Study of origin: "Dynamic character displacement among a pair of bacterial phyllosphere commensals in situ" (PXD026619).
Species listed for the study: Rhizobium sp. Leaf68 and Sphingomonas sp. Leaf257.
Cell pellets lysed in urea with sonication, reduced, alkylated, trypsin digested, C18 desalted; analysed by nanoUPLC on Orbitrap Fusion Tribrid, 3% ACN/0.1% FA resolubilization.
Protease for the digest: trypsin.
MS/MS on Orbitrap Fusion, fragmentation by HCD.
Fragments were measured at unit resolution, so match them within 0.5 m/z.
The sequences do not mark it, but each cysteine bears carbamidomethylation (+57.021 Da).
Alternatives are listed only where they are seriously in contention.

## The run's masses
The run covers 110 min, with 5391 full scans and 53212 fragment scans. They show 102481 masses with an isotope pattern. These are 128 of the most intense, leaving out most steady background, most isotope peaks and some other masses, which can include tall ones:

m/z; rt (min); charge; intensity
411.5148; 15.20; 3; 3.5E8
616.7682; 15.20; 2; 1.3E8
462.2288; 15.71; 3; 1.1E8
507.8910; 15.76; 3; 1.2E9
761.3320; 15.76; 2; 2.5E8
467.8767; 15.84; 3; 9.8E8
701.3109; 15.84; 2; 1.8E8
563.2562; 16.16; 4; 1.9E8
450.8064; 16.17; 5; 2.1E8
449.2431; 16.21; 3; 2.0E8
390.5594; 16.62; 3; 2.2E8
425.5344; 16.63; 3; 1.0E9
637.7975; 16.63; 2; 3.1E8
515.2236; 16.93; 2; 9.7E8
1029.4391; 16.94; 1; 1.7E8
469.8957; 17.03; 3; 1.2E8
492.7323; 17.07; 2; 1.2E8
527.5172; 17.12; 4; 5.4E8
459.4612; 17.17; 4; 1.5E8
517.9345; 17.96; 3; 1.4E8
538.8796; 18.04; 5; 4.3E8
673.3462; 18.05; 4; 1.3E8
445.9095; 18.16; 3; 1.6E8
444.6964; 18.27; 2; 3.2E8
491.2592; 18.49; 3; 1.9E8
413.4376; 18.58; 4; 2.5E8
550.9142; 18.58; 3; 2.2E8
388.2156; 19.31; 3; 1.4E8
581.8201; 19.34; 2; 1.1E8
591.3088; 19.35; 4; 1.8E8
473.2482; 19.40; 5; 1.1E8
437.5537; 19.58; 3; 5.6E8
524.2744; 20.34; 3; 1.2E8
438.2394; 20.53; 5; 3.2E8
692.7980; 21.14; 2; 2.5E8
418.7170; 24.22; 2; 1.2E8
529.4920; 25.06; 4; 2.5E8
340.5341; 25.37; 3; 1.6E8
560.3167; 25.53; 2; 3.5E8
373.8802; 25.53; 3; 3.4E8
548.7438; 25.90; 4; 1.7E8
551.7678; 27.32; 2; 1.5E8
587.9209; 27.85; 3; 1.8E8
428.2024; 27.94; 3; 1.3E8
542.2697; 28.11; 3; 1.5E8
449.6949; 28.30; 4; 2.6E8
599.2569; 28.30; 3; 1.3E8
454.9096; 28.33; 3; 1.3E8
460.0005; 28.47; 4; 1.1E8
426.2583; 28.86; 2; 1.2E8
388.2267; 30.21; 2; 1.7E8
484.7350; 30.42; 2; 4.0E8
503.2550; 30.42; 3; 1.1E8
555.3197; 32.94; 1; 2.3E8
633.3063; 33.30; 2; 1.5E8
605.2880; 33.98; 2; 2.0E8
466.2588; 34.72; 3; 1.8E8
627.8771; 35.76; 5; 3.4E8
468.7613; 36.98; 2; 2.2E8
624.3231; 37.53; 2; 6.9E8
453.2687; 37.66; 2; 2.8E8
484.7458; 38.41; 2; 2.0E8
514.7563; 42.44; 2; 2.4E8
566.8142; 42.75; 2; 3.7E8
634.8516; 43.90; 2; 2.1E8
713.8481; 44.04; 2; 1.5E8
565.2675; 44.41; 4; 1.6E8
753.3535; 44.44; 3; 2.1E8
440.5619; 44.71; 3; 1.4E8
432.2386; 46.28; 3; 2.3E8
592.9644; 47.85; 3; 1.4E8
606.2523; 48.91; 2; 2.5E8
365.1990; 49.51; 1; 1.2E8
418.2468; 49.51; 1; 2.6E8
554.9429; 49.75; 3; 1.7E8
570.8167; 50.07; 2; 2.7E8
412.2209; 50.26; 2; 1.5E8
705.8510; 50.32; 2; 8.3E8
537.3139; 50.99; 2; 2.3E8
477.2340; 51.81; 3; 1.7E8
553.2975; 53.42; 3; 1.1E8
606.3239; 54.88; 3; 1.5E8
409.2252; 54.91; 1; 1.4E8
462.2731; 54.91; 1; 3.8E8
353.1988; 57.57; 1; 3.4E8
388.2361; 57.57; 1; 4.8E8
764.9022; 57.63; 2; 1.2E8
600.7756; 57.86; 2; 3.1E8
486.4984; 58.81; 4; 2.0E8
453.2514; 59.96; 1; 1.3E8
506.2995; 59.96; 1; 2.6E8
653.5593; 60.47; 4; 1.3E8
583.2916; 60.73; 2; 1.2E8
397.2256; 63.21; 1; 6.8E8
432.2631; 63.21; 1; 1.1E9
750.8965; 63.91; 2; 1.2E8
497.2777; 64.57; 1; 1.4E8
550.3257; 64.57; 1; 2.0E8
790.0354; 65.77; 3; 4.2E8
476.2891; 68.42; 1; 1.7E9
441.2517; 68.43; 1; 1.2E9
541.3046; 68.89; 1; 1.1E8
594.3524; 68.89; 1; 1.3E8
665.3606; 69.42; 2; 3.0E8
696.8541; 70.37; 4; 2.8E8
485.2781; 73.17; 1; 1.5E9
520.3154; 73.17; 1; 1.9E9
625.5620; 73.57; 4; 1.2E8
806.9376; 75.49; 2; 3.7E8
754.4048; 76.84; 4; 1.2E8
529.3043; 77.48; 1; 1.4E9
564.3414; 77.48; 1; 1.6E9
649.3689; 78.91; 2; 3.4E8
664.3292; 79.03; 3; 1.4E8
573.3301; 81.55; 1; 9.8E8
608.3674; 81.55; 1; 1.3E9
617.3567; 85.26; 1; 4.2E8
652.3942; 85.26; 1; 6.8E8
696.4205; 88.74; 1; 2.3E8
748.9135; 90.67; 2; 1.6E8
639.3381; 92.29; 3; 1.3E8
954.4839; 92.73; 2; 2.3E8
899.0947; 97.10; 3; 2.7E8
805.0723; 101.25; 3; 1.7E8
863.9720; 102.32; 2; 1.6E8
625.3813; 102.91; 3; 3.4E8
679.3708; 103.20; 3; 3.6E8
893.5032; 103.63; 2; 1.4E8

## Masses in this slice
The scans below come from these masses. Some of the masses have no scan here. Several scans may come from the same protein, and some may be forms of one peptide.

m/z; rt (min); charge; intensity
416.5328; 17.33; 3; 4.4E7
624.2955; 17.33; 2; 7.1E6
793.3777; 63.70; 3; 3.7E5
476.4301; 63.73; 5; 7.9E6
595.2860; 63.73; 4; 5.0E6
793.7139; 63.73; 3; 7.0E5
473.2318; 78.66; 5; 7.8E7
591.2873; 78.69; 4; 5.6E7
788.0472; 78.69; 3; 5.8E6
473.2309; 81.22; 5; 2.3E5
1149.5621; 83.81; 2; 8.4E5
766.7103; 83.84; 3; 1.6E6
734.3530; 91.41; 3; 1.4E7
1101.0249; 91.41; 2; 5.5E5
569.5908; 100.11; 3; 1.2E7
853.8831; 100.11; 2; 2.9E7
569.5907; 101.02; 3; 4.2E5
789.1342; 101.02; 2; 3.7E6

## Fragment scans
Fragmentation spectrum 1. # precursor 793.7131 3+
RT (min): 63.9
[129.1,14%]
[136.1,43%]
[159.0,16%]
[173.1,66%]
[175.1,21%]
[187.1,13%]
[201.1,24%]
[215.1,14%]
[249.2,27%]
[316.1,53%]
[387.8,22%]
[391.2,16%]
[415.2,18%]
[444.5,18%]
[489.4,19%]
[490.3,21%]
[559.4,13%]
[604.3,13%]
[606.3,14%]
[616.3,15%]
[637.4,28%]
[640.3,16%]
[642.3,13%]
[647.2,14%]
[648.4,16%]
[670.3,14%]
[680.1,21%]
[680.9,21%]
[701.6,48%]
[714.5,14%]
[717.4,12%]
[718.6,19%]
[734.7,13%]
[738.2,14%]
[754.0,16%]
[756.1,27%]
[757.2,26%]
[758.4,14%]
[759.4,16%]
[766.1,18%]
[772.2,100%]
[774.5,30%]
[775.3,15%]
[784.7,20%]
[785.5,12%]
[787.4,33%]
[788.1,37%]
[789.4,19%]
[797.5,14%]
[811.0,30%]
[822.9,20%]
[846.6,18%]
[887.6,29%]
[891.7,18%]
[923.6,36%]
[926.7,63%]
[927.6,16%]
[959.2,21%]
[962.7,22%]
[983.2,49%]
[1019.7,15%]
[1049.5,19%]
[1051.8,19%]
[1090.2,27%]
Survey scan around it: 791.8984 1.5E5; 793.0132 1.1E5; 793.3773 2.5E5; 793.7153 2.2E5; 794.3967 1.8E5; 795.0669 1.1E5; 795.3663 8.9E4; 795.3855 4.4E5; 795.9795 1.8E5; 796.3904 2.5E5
Matches:
  LYNAAHDQGM[Oxidation]KDMLHFMIAR picked at isotope +1 (prob. 80%)
  LYNAAHDQGMKDM[Oxidation]LHFMIAR picked at isotope +1 (prob. 15%)
Localization is not certain.
Explained peaks under the best match: 136.1 -> immonium Y | 175.1 -> y(1) | 249.2 -> a(2) | 387.8 -> y(6)(2+) | 391.2 -> b(3) | 490.3 -> y(4) | 559.4 -> b(10)(2+) | 616.3 -> y(15)(3+) | 637.4 -> y(5) | 670.3 -> b(6) | 701.6 -> y(18)(3+) | 774.5 -> y(6) | 775.3 -> y(6) M+1 | 787.4 -> prec-H2O(3+) | 797.5 -> y(13)(2+) | 887.6 -> y(7) | 923.6 -> y(15)(2+) | 959.2 -> y(16)(2+) | 1051.8 -> y(18)(2+)

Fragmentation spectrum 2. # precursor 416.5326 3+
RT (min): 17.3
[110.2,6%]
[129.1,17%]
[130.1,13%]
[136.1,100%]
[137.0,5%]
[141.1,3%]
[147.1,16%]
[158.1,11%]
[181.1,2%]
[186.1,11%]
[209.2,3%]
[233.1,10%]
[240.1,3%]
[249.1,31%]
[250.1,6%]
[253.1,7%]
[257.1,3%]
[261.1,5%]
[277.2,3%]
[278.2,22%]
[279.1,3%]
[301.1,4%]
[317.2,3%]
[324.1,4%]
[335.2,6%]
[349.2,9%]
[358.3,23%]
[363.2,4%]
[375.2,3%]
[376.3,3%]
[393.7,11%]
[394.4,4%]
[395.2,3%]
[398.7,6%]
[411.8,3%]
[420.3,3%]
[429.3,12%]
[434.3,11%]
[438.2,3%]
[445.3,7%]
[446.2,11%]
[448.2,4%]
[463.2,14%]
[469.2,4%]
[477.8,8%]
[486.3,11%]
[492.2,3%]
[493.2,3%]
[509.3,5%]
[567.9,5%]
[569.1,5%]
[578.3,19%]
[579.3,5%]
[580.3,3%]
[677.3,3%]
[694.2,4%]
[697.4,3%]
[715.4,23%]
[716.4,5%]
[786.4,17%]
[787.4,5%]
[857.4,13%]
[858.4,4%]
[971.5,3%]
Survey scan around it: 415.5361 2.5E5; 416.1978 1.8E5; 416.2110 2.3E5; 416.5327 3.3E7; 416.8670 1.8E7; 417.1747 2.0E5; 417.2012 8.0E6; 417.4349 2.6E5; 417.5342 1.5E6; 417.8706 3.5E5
Matches:
  LYNAAHDQGMK (prob. 99%)
Explained peaks: 110.2 -> immonium H | 129.1 -> y(1)-H2O | 136.1 -> immonium Y | 147.1 -> y(1) | 249.1 -> a(2) | 277.2 -> b(2) | 278.2 -> y(2) | 317.2 -> y(3)-H2O | 335.2 -> y(3) | 349.2 -> y(6)-H2O(2+) | 358.3 -> y(6)(2+) | 363.2 -> a(3) | 429.3 -> y(8)(2+) | 434.3 -> a(4) | 446.2 -> y(4)-NH3 | 463.2 -> y(4) | 567.9 -> y(10)(2+) | 578.3 -> y(5) | 579.3 -> y(5) M+1 | 715.4 -> y(6) | 716.4 -> y(6) M+1 | 786.4 -> y(7) | 787.4 -> y(7) M+1 | 857.4 -> y(8) | 858.4 -> y(8) M+1 | 971.5 -> y(9)

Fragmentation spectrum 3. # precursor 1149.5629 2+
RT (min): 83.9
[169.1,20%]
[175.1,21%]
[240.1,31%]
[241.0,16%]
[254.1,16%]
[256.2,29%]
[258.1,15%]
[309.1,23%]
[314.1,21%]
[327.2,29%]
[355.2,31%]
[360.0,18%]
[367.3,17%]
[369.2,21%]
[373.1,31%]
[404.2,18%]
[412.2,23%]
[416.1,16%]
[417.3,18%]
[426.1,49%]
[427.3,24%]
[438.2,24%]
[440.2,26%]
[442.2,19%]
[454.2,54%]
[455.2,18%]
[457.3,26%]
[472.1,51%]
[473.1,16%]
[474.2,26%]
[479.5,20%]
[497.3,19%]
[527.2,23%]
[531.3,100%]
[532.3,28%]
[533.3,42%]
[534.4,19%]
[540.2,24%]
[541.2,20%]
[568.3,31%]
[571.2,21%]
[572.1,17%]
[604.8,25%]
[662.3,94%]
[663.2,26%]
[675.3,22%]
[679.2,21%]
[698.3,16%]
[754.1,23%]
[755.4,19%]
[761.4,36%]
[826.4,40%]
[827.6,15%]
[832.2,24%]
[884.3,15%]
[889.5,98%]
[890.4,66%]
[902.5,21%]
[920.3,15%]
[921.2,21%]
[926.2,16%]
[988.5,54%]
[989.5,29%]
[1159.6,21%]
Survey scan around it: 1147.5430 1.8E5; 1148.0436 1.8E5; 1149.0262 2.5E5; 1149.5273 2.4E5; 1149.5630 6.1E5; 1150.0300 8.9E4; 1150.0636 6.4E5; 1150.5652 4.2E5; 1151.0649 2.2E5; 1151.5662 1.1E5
Matches:
  APASLQEEGAADGIVGAVMGGGNAR (prob. 99%)
Explained peaks: 169.1 -> b(2) | 175.1 -> y(1) | 240.1 -> b(3) | 309.1 -> b(4)-H2O | 327.2 -> b(4) | 417.3 -> y(4) | 440.2 -> b(5) | 474.2 -> y(5) | 531.3 -> y(6) | 532.3 -> y(6) M+1 | 540.2 -> a(6) | 568.3 -> b(6) | 662.3 -> y(7) | 663.2 -> y(7) M+1 | 761.4 -> y(8) | 826.4 -> b(8) | 827.6 -> b(8) M+1 | 889.5 -> y(10) | 890.4 -> y(10) M+1 | 988.5 -> y(11) | 989.5 -> y(11) M+1

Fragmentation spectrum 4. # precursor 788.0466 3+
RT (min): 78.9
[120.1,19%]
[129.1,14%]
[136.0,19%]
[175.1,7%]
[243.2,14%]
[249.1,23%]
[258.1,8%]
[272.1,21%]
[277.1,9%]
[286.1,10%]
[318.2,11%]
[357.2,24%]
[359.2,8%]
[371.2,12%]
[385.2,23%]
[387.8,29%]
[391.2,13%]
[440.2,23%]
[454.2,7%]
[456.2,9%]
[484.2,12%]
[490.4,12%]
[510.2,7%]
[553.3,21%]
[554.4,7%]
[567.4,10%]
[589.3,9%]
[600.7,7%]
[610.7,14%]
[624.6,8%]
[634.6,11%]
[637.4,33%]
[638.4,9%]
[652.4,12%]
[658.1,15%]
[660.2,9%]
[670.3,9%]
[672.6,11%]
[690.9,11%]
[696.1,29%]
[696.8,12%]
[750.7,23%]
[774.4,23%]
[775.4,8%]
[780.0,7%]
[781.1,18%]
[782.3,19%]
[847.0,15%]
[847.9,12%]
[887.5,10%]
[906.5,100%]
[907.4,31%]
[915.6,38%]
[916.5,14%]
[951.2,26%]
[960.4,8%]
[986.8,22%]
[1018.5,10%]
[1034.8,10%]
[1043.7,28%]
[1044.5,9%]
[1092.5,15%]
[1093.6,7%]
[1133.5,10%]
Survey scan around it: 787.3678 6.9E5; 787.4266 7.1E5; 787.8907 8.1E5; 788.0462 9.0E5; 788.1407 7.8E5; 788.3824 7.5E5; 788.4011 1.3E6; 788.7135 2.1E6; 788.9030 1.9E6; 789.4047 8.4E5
Against scan 2, the neutral mass is about 1114.54 Da heavier. The peaks in common include scan 2's b(2). Shifted by that mass, divided by the ion's charge: scan 2's y(6)(2+) to 915.6 (y(15)(2+) here), y(8)(2+) to 986.8 (y(17)(2+) here).
Matches:
  LYNAAHDQGMKDMLHFMIAR (prob. 99%)
Explained peaks: 120.1 -> immonium F | 136.0 -> immonium Y | 175.1 -> y(1) | 249.1 -> a(2) | 277.1 -> b(2) | 359.2 -> y(3) | 387.8 -> y(6)(2+) | 391.2 -> b(3) | 484.2 -> y(12)(3+) | 490.4 -> y(4) | 510.2 -> y(8)(2+) | 567.4 -> y(9)(2+) | 634.6 -> y(16)(3+) | 637.4 -> y(5) | 638.4 -> y(5) M+1 | 670.3 -> b(6) | 750.7 -> y(19)(3+) | 774.4 -> y(6) | 775.4 -> y(6) M+1 | 782.3 -> prec-H2O(3+) | 847.0 -> y(14)(2+) | 887.5 -> y(7) | 906.5 -> y(15)-H2O(2+) | 915.6 -> y(15)(2+) | 951.2 -> y(16)(2+) | 986.8 -> y(17)(2+) | 1018.5 -> y(8) | 1043.7 -> y(18)(2+) | 1133.5 -> y(9)

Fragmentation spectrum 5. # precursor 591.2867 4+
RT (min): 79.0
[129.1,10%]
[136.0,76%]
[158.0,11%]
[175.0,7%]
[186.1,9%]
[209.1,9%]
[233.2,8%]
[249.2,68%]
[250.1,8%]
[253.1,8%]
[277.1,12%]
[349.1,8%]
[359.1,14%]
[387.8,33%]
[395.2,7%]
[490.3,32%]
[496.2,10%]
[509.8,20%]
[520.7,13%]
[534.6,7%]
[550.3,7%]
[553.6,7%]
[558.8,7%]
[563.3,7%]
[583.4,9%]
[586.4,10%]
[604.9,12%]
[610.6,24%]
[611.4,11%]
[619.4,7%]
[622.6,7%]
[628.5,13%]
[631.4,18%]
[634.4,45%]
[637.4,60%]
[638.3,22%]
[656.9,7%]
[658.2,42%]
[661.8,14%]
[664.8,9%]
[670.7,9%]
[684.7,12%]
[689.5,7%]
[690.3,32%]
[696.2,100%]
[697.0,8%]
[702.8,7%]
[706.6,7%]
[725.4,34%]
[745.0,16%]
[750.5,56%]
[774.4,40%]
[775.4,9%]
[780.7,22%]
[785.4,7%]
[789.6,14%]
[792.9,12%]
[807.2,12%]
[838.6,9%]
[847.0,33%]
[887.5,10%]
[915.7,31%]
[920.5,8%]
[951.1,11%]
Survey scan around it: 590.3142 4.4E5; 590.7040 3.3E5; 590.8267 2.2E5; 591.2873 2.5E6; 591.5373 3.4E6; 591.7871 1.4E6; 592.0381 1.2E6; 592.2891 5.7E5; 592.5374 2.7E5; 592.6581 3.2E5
Same neutral mass as scan 4, in a different charge state and at about the same time. Shared peaks include scan 4's y(6)(2+), y(7), y(8)(2+), y(14)(2+), y(15)(2+), y(16)(2+), y(16)(3+) and y(19)(3+).
Matches:
  LYNAAHDQGMKDMLHFMIAR (prob. 99%)
Explained peaks: 136.0 -> immonium Y | 158.0 -> y(1)-NH3 | 175.0 -> y(1) | 249.2 -> a(2) | 277.1 -> b(2) | 359.1 -> y(3) | 387.8 -> y(6)(2+) | 490.3 -> y(4) | 509.8 -> y(8)(2+) | 619.4 -> y(5)-H2O | 631.4 -> y(10)(2+) | 634.4 -> y(16)(3+) | 637.4 -> y(5) | 638.3 -> y(5) M+1 | 658.2 -> y(17)(3+) | 696.2 -> y(18)(3+) | 706.6 -> b(18)(3+) | 725.4 -> y(12)(2+) | 750.5 -> y(19)(3+) | 774.4 -> y(6) | 775.4 -> y(6) M+1 | 785.4 -> b(7) | 789.6 -> y(13)(2+) | 847.0 -> y(14)(2+) | 887.5 -> y(7) | 915.7 -> y(15)(2+) | 951.1 -> y(16)(2+)

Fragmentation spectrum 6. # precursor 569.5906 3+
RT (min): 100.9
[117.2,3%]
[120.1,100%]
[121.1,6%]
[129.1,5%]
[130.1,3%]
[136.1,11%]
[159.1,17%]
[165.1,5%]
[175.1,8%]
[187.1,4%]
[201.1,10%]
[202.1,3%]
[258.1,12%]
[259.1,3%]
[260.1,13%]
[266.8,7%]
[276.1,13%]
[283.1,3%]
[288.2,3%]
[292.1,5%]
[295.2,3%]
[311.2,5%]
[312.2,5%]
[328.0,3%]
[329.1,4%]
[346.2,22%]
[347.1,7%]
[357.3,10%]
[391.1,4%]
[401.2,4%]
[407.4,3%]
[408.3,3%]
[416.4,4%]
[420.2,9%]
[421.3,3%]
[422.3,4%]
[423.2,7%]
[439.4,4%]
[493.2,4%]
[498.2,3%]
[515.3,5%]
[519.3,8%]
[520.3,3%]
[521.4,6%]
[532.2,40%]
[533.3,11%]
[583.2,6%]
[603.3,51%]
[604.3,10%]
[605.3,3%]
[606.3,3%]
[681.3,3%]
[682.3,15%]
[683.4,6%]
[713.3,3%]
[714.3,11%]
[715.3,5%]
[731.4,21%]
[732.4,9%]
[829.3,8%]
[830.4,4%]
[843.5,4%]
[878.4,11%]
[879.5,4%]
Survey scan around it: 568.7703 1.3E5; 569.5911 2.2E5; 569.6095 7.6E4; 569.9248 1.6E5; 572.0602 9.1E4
Matches:
  VCMQYFFQAWGNR (prob. 99%)
Explained peaks: 120.1 -> immonium F | 136.1 -> immonium Y | 159.1 -> immonium W | 175.1 -> y(1) | 260.1 -> b(2) | 329.1 -> y(3)-NH3 | 346.2 -> y(3) | 391.1 -> b(3) | 515.3 -> y(4)-NH3 | 519.3 -> b(4) | 520.3 -> b(4) M+1 | 532.2 -> y(4) | 533.3 -> y(4) M+1 | 603.3 -> y(5) | 604.3 -> y(5) M+1 | 681.3 -> b(10)(2+) | 682.3 -> b(5) | 683.4 -> b(5) M+1 | 714.3 -> y(6)-NH3 | 715.3 -> y(6)-NH3 M+1 | 731.4 -> y(6) | 732.4 -> y(6) M+1 | 829.3 -> b(6) | 830.4 -> b(6) M+1 | 878.4 -> y(7) | 879.5 -> y(7) M+1

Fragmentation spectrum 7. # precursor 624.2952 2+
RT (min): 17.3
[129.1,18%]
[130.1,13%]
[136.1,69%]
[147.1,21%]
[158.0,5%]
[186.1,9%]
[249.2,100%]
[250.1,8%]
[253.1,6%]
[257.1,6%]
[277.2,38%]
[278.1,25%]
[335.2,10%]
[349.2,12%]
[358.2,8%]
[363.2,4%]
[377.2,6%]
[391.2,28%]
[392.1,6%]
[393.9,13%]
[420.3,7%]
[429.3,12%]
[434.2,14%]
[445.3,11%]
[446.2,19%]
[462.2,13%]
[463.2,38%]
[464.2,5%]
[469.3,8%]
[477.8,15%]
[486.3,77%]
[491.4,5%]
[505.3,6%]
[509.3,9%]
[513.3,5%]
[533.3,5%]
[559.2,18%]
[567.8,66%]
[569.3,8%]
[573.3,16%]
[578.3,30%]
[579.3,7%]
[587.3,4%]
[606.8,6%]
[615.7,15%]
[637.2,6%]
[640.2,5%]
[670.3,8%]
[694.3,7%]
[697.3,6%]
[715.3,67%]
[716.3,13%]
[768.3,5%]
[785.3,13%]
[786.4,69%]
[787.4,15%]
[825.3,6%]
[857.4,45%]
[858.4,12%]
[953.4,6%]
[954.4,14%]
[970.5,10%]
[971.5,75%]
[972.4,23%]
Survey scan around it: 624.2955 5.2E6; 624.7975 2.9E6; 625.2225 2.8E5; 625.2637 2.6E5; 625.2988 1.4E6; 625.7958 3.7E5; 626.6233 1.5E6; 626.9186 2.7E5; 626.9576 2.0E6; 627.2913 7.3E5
Same neutral mass as scan 2, at another charge and at about the same time. Recurring here: that scan's y(5), y(6), y(6)(2+), y(7), y(8), y(8)(2+), y(9) and y(10)(2+).
Matches:
  LYNAAHDQGMK (prob. 99%)
Explained peaks: 129.1 -> y(1)-H2O | 136.1 -> immonium Y | 147.1 -> y(1) | 249.2 -> a(2) | 277.2 -> b(2) | 278.1 -> y(2) | 335.2 -> y(3) | 349.2 -> y(6)-H2O(2+) | 358.2 -> y(6)(2+) | 363.2 -> a(3) | 391.2 -> b(3) | 392.1 -> b(3) M+1 | 393.9 -> y(7)(2+) | 429.3 -> y(8)(2+) | 434.2 -> a(4) | 445.3 -> y(4)-H2O or b(4)-NH3 | 446.2 -> y(4)-NH3 | 462.2 -> b(4) | 463.2 -> y(4) | 464.2 -> y(4) M+1 | 486.3 -> y(9)(2+) | 505.3 -> a(5) | 533.3 -> b(5) | 567.8 -> y(10)(2+) | 578.3 -> y(5) | 579.3 -> y(5) M+1 | 670.3 -> b(6) | 697.3 -> y(6)-H2O | 715.3 -> y(6) | 716.3 -> y(6) M+1 | 785.3 -> b(7) | 786.4 -> y(7) | 787.4 -> y(7) M+1 | 857.4 -> y(8) | 858.4 -> y(8) M+1 | 954.4 -> y(9)-NH3 | 970.5 -> b(9) | 971.5 -> y(9) | 972.4 -> y(9) M+1

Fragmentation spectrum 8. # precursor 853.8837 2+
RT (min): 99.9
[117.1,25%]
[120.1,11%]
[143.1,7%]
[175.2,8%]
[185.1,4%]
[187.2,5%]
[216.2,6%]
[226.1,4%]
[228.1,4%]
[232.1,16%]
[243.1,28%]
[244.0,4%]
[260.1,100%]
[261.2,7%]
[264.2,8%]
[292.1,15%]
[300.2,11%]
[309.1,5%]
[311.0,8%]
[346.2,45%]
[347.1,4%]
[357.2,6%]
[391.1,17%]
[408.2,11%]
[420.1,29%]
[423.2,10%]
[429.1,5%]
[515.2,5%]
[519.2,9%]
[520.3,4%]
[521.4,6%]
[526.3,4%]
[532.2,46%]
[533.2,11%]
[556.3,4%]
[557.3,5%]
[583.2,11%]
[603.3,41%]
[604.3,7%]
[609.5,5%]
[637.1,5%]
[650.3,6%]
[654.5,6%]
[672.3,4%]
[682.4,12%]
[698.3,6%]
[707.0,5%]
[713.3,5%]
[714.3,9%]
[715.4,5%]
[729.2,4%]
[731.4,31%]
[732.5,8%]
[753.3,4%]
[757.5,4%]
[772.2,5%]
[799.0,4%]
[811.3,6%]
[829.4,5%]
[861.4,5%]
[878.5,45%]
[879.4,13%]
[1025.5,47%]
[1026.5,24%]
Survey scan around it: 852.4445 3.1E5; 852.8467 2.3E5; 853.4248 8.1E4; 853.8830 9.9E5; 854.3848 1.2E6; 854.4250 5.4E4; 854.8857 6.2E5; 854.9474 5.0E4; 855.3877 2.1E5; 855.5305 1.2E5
The same neutral mass as scan 6, at another charge. Recurring here: scan 6's b(5), b(6), y(1), y(3), y(4), y(5), y(6) and y(7).
Matches:
  VCMQYFFQAWGNR (prob. 99%)
Explained peaks: 120.1 -> immonium F | 175.2 -> y(1) | 232.1 -> a(2) | 243.1 -> b(2)-NH3 | 260.1 -> b(2) | 346.2 -> y(3) | 391.1 -> b(3) | 515.2 -> y(4)-NH3 | 519.2 -> b(4) | 532.2 -> y(4) | 533.2 -> y(4) M+1 | 603.3 -> y(5) | 604.3 -> y(5) M+1 | 682.4 -> b(5) | 714.3 -> y(6)-NH3 | 715.4 -> y(6)-NH3 M+1 | 731.4 -> y(6) | 732.5 -> y(6) M+1 | 811.3 -> b(6)-H2O | 829.4 -> b(6) | 861.4 -> y(7)-NH3 | 878.5 -> y(7) | 879.4 -> y(7) M+1 | 1025.5 -> y(8) | 1026.5 -> y(8) M+1

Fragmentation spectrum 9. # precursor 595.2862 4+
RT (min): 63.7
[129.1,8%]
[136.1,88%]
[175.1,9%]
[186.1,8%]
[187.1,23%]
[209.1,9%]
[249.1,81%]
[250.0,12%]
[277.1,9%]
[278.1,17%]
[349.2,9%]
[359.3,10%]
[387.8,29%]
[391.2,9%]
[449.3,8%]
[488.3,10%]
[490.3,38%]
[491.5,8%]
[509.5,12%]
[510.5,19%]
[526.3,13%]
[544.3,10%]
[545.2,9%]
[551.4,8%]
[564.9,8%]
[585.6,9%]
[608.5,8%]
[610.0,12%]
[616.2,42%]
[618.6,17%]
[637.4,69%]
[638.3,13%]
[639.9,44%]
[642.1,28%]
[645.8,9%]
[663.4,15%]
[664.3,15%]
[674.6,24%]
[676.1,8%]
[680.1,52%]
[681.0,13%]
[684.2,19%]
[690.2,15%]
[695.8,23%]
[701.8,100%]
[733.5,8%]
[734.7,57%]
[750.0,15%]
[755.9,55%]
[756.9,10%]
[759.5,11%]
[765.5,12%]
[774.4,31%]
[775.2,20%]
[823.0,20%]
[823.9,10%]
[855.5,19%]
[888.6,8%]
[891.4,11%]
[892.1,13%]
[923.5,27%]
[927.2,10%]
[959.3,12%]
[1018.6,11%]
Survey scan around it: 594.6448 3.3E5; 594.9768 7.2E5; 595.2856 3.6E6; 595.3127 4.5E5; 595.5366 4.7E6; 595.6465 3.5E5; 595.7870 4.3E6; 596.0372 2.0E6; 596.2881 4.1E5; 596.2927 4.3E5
Relative to scan 4, this peptide measures about 16.00 Da heavier. The peaks in common include that scan's b(3), y(1), y(3), y(4), y(5), y(6), y(6)(2+) and y(8). Moved by the same mass, divided by the ion's charge: that scan's y(15)(2+) to 923.5, y(16)(2+) to 959.3, y(16)(3+) to 639.9, y(19)(3+) to 755.9.
Matches:
  LYNAAHDQGM[Oxidation]KDMLHFMIAR (prob. 90%)
  LYNAAHDQGMKDM[Oxidation]LHFMIAR (prob. 10%)
Localization is not certain.
Explained peaks under the best match: 136.1 -> immonium Y | 175.1 -> y(1) | 249.1 -> a(2) | 277.1 -> b(2) | 359.3 -> y(3) | 387.8 -> y(6)(2+) | 391.2 -> b(3) | 490.3 -> y(4) | 491.5 -> y(4) M+1 | 616.2 -> y(15)(3+) | 637.4 -> y(5) | 638.3 -> y(5) M+1 | 639.9 -> y(16)(3+) | 701.8 -> y(18)(3+) | 733.5 -> y(12)(2+) | 755.9 -> y(19)(3+) | 774.4 -> y(6) | 775.2 -> y(6) M+1 | 923.5 -> y(15)(2+) | 959.3 -> y(16)(2+) | 1018.6 -> y(8)

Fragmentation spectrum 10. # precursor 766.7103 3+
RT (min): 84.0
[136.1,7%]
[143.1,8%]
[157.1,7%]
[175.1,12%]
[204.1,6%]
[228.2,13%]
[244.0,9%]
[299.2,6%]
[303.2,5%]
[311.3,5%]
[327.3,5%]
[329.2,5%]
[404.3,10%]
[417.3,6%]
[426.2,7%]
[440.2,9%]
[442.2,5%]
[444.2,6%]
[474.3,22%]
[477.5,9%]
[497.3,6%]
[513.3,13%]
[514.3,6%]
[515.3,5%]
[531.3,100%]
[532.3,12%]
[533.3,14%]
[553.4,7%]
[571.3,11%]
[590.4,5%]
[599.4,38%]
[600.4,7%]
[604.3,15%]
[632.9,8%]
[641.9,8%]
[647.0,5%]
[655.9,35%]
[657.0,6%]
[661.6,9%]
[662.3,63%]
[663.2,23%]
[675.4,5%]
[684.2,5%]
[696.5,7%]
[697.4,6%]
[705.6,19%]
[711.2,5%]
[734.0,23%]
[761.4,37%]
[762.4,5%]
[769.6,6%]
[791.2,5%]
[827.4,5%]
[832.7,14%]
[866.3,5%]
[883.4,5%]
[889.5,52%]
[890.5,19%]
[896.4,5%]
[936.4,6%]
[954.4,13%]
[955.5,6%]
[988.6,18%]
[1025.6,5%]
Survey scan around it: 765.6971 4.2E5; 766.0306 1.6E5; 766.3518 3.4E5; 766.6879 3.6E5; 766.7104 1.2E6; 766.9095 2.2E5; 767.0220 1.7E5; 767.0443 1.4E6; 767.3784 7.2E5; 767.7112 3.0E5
The same neutral mass as scan 3, at another charge and at about the same time. Shared peaks include scan 3's y(1), y(4), y(5), y(6), y(7), y(8), y(10) and y(11).
Matches:
  APASLQEEGAADGIVGAVMGGGNAR (prob. 98%)
Explained peaks: 157.1 -> y(1)-H2O | 175.1 -> y(1) | 228.2 -> y(2)-H2O | 299.2 -> a(4) | 327.3 -> b(4) | 417.3 -> y(4) | 440.2 -> b(5) | 474.3 -> y(5) | 513.3 -> y(6)-H2O or b(11)(2+) | 531.3 -> y(6) | 532.3 -> y(6) M+1 | 599.4 -> b(13)(2+) | 655.9 -> b(14)(2+) | 662.3 -> y(7) | 663.2 -> y(7) M+1 | 696.5 -> b(15)-H2O(2+) | 705.6 -> b(15)(2+) | 734.0 -> b(16)(2+) | 761.4 -> y(8) | 762.4 -> y(8) M+1 | 883.4 -> b(9) | 889.5 -> y(10) | 890.5 -> y(10) M+1 | 936.4 -> b(10)-H2O | 954.4 -> b(10) | 955.5 -> b(10) M+1 | 988.6 -> y(11) | 1025.6 -> b(11)

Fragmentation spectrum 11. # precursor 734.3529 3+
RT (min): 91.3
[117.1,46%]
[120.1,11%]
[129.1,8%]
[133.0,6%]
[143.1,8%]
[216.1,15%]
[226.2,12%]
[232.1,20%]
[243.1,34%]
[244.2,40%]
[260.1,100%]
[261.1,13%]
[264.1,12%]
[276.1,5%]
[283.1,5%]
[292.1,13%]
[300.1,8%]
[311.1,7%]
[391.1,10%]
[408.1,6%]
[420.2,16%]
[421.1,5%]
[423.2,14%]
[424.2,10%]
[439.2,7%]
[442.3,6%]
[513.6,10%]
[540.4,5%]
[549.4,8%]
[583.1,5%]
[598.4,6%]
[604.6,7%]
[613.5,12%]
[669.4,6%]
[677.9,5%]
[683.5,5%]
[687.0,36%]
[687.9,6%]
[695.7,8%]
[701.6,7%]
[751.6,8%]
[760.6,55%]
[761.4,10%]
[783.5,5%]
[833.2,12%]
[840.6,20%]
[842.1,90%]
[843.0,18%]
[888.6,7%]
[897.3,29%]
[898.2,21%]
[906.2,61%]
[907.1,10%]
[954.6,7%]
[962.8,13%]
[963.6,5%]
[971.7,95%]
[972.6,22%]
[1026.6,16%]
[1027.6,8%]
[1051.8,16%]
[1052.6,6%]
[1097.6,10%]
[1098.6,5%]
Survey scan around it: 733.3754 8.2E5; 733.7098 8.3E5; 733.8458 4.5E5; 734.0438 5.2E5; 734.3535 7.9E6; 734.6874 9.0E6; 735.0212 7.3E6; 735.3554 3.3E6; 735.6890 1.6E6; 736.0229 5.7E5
Against scan 8, the neutral mass is about 494.28 Da heavier. Recurring here: that scan's b(2) and b(3). Shifted by that mass: scan 8's y(1) to 669.4 (y(6) here), y(3) to 840.6 (y(8) here), y(4) to 1026.6 (y(9) here), y(5) to 1097.6 (y(10) here).
Matches:
  VCMQYFFQAWGNRAPTPK (prob. 99%)
Explained peaks: 120.1 -> immonium F | 129.1 -> y(1)-H2O | 226.2 -> y(2)-H2O | 232.1 -> a(2) | 244.2 -> y(2) | 260.1 -> b(2) | 391.1 -> b(3) | 442.3 -> y(4) | 513.6 -> y(5) or y(9)(2+) | 540.4 -> y(10)-H2O(2+) | 549.4 -> y(10)(2+) | 613.5 -> y(11)(2+) | 669.4 -> y(6) | 677.9 -> y(12)-H2O(2+) | 687.0 -> y(12)(2+) | 751.6 -> y(13)-H2O(2+) | 760.6 -> y(13)(2+) | 783.5 -> y(7) | 840.6 -> y(8) | 842.1 -> y(14)(2+) | 906.2 -> y(15)(2+) | 971.7 -> y(16)(2+) | 1026.6 -> y(9) | 1027.6 -> y(9) M+1 | 1051.8 -> y(17)(2+) | 1097.6 -> y(10) | 1098.6 -> y(10) M+1

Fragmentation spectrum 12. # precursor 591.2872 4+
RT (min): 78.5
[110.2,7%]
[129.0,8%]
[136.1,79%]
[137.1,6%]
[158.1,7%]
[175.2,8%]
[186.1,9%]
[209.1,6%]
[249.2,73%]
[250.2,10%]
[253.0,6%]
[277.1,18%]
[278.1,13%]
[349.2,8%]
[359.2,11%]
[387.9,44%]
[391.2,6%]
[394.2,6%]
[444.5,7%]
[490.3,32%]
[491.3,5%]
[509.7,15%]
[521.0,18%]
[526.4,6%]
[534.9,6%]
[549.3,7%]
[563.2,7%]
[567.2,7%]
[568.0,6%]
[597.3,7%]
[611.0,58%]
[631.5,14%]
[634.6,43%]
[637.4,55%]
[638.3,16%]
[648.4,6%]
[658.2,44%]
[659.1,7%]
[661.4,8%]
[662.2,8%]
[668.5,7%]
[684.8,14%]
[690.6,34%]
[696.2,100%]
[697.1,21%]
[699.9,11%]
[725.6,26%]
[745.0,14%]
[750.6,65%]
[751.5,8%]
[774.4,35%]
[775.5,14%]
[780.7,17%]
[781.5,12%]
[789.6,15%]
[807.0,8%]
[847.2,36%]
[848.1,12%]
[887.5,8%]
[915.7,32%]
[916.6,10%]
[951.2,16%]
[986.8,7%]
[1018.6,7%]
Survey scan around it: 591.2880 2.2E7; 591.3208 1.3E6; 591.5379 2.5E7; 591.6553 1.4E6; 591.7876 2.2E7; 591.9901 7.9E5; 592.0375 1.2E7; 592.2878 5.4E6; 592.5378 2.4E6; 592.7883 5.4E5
Same neutral mass as scan 4, at another charge and at about the same time. Recurring here: scan 4's y(6)(2+), y(7), y(8), y(14)(2+), y(15)(2+), y(16)(2+), y(16)(3+) and y(19)(3+).
Matches:
  LYNAAHDQGMKDMLHFMIAR (prob. 99%)
Explained peaks: 110.2 -> immonium H | 136.1 -> immonium Y | 158.1 -> y(1)-NH3 | 175.2 -> y(1) | 249.2 -> a(2) | 277.1 -> b(2) | 359.2 -> y(3) | 387.9 -> y(6)(2+) | 391.2 -> b(3) | 490.3 -> y(4) | 491.3 -> y(4) M+1 | 611.0 -> y(15)(3+) | 631.5 -> y(10)(2+) | 634.6 -> y(16)(3+) | 637.4 -> y(5) | 638.3 -> y(5) M+1 | 658.2 -> y(17)(3+) | 696.2 -> y(18)(3+) | 725.6 -> y(12)(2+) | 750.6 -> y(19)(3+) | 774.4 -> y(6) | 775.5 -> y(6) M+1 | 789.6 -> y(13)(2+) | 847.2 -> y(14)(2+) | 887.5 -> y(7) | 915.7 -> y(15)(2+) | 951.2 -> y(16)(2+) | 1018.6 -> y(8)

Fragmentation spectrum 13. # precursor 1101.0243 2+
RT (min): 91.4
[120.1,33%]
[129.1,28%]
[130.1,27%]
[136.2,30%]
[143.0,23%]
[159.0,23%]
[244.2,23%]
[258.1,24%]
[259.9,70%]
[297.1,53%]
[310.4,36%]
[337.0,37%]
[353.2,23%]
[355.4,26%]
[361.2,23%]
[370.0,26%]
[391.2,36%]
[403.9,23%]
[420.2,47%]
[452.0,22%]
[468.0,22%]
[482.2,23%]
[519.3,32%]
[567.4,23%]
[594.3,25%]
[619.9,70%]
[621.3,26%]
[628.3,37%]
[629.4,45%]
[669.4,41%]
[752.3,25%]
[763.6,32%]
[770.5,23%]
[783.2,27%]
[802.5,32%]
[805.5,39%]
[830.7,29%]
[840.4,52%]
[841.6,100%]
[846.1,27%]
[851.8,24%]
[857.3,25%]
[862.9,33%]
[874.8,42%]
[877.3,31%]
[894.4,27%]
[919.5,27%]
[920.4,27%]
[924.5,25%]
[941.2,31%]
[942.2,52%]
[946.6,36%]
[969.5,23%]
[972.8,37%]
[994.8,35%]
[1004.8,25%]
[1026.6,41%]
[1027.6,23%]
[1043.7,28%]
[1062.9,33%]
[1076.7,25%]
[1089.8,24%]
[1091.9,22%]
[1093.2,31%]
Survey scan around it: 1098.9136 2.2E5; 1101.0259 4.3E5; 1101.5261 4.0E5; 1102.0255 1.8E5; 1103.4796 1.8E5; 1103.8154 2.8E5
The same neutral mass as scan 11, at another charge and at about the same time. Recurring here: that scan's b(2), b(3), y(2), y(6), y(8) and y(9).
Matches:
  VCMQYFFQAWGNRAPTPK (prob. 99%)
Explained peaks: 120.1 -> immonium F | 129.1 -> y(1)-H2O | 136.2 -> immonium Y | 159.0 -> immonium W | 244.2 -> y(2) | 259.9 -> b(2) | 391.2 -> b(3) | 519.3 -> b(4) | 669.4 -> y(6) | 840.4 -> y(8) | 1026.6 -> y(9) | 1027.6 -> y(9) M+1 | 1091.9 -> prec-H2O(2+)

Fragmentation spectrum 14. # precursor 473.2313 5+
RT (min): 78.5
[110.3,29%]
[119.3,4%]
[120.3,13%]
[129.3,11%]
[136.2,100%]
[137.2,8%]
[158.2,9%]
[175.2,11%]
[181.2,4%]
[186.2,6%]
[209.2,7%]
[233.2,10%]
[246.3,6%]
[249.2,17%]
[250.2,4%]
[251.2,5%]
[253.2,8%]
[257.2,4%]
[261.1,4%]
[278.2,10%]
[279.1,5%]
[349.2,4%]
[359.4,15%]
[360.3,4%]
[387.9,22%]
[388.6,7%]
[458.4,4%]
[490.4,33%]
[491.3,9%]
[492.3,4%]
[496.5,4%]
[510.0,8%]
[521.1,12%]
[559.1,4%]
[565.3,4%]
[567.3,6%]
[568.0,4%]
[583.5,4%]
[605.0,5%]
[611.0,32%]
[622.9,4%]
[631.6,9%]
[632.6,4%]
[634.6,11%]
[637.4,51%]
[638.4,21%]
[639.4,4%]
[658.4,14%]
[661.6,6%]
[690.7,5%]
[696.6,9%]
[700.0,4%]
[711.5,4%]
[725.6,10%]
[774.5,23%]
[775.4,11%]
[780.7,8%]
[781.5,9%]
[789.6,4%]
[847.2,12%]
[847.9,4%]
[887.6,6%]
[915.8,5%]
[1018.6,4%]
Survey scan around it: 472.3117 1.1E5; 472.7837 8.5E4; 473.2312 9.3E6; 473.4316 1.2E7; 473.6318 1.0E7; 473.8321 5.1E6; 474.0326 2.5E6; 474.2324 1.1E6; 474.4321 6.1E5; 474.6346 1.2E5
Same neutral mass as scan 12, at another charge and at about the same time. Shared peaks include that scan's y(8), y(10)(2+), y(12)(2+), y(13)(2+), y(14)(2+), y(15)(3+), y(16)(3+) and y(17)(3+).
Matches:
  LYNAAHDQGMKDMLHFMIAR (prob. 99%)
Explained peaks: 110.3 -> immonium H | 120.3 -> immonium F | 136.2 -> immonium Y | 158.2 -> y(1)-NH3 | 175.2 -> y(1) | 246.3 -> y(2) | 249.2 -> a(2) | 359.4 -> y(3) | 360.3 -> y(3) M+1 | 387.9 -> y(6)(2+) | 490.4 -> y(4) | 491.3 -> y(4) M+1 | 510.0 -> y(8)(2+) | 567.3 -> y(9)(2+) | 611.0 -> y(15)(3+) | 631.6 -> y(10)(2+) | 634.6 -> y(16)(3+) | 637.4 -> y(5) | 638.4 -> y(5) M+1 | 658.4 -> y(17)(3+) | 725.6 -> y(12)(2+) | 774.5 -> y(6) | 775.4 -> y(6) M+1 | 789.6 -> y(13)(2+) | 847.2 -> y(14)(2+) | 887.6 -> y(7) | 1018.6 -> y(8)

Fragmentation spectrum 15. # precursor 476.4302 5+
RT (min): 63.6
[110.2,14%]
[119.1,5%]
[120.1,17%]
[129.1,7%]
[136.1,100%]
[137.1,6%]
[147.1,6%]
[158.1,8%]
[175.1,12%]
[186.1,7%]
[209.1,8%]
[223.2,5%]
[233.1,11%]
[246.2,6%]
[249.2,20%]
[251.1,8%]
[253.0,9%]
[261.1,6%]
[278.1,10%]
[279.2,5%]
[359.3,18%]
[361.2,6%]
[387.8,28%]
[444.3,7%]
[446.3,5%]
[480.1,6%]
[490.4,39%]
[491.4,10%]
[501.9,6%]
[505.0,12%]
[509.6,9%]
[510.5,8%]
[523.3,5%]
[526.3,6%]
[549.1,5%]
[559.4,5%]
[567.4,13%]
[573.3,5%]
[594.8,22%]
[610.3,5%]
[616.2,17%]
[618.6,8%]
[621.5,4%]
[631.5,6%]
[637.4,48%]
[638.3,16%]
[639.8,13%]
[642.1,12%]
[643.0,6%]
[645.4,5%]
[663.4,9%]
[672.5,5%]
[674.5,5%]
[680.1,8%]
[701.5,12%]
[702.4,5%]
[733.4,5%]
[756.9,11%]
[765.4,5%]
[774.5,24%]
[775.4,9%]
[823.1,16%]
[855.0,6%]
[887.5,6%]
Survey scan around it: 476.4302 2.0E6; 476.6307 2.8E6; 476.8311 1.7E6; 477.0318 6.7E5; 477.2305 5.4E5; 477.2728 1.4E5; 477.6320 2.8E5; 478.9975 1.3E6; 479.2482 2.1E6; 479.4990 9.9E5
The same neutral mass as scan 9, at another charge and at about the same time. Shared peaks include that scan's y(4), y(5), y(6), y(6)(2+), y(12)(2+), y(15)(3+), y(16)(3+) and y(18)(3+).
Matches:
  LYNAAHDQGM[Oxidation]KDMLHFMIAR (prob. 95%)
Explained peaks: 110.2 -> immonium H | 120.1 -> immonium F | 136.1 -> immonium Y | 158.1 -> y(1)-NH3 | 175.1 -> y(1) | 246.2 -> y(2) | 249.2 -> a(2) | 359.3 -> y(3) | 387.8 -> y(6)(2+) | 490.4 -> y(4) | 491.4 -> y(4) M+1 | 559.4 -> b(10)(2+) | 567.4 -> y(9)(2+) | 616.2 -> y(15)(3+) | 631.5 -> y(10)(2+) | 637.4 -> y(5) | 638.3 -> y(5) M+1 | 639.8 -> y(16)(3+) | 663.4 -> y(17)(3+) | 701.5 -> y(18)(3+) | 733.4 -> y(12)(2+) | 774.5 -> y(6) | 775.4 -> y(6) M+1 | 855.0 -> y(14)(2+) | 887.5 -> y(7)

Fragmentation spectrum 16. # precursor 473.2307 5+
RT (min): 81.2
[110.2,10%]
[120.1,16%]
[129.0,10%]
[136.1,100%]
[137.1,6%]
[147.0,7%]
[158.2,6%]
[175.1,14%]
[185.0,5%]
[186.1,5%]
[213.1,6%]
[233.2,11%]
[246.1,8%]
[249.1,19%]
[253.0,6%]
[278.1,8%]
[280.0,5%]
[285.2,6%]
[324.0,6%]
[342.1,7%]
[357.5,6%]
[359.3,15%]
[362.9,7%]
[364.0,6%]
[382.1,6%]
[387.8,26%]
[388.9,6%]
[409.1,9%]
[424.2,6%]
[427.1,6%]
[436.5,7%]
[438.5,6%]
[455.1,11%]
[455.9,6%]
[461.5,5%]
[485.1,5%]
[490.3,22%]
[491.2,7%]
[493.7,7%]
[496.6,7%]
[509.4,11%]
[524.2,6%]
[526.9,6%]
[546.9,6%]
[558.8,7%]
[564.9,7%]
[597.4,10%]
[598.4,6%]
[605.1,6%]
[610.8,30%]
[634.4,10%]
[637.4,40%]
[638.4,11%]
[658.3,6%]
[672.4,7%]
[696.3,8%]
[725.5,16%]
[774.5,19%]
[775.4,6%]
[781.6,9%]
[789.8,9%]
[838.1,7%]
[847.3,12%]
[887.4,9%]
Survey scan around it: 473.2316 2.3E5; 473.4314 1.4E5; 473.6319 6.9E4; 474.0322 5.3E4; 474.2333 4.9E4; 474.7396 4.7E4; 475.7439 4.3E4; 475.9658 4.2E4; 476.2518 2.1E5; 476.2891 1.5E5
Same neutral mass as scan 5, in a different charge state, but 2 min later. Shared peaks include that scan's y(5), y(6), y(6)(2+), y(7), y(12)(2+), y(13)(2+), y(14)(2+) and y(16)(3+).
Matches:
  LYNAAHDQGMKDMLHFMIAR (prob. 99%)
Explained peaks: 110.2 -> immonium H | 120.1 -> immonium F | 136.1 -> immonium Y | 175.1 -> y(1) | 246.1 -> y(2) | 249.1 -> a(2) | 359.3 -> y(3) | 387.8 -> y(6)(2+) | 490.3 -> y(4) | 491.2 -> y(4) M+1 | 610.8 -> y(15)(3+) | 634.4 -> y(16)(3+) | 637.4 -> y(5) | 638.4 -> y(5) M+1 | 725.5 -> y(12)(2+) | 774.5 -> y(6) | 775.4 -> y(6) M+1 | 789.8 -> y(13)(2+) | 847.3 -> y(14)(2+) | 887.4 -> y(7)

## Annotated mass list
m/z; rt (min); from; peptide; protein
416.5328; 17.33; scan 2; LYNAAHDQGMK; Catalase (A0A7Y7QY17)
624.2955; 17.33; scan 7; LYNAAHDQGMK; Catalase (A0A7Y7QY17)
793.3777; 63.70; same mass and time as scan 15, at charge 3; LYNAAHDQGM[Oxidation]KDMLHFMIAR; Catalase (A0A7Y7QY17)
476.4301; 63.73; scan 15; LYNAAHDQGM[Oxidation]KDMLHFMIAR; Catalase (A0A7Y7QY17)
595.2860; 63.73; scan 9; LYNAAHDQGM[Oxidation]KDMLHFMIAR (site uncertain); Catalase (A0A7Y7QY17)
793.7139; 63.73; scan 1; LYNAAHDQGM[Oxidation]KDMLHFMIAR picked at isotope +1 (site uncertain); Catalase (A0A7Y7QY17)
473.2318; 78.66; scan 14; LYNAAHDQGMKDMLHFMIAR; Catalase (A0A7Y7QY17)
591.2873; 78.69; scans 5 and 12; LYNAAHDQGMKDMLHFMIAR; Catalase (A0A7Y7QY17)
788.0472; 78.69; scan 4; LYNAAHDQGMKDMLHFMIAR; Catalase (A0A7Y7QY17)
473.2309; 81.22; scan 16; LYNAAHDQGMKDMLHFMIAR; Catalase (A0A7Y7QY17)
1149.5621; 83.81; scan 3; APASLQEEGAADGIVGAVMGGGNAR; Catalase (A0A7Y7QY17)
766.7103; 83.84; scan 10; APASLQEEGAADGIVGAVMGGGNAR; Catalase (A0A7Y7QY17)
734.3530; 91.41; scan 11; VCMQYFFQAWGNRAPTPK; Catalase (A0A7Y7QY17)
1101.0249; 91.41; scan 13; VCMQYFFQAWGNRAPTPK; Catalase (A0A7Y7QY17)
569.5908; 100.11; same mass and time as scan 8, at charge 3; VCMQYFFQAWGNR; Catalase (A0A7Y7QY17)
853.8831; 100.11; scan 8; VCMQYFFQAWGNR; Catalase (A0A7Y7QY17)
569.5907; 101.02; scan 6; VCMQYFFQAWGNR; Catalase (A0A7Y7QY17)
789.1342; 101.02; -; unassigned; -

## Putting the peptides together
- Scans 1, 2, 3, 4, 5, 6, 7, 8, 9, 10, 11, 12, 13, 14, 15 and 16: 5 peptides of Catalase (HKX05_01145, A0A7Y7QY17, Sphingomonas sanguinis). These scans cover residues 38-55, 85-109 and 169-188 of its 288 residues.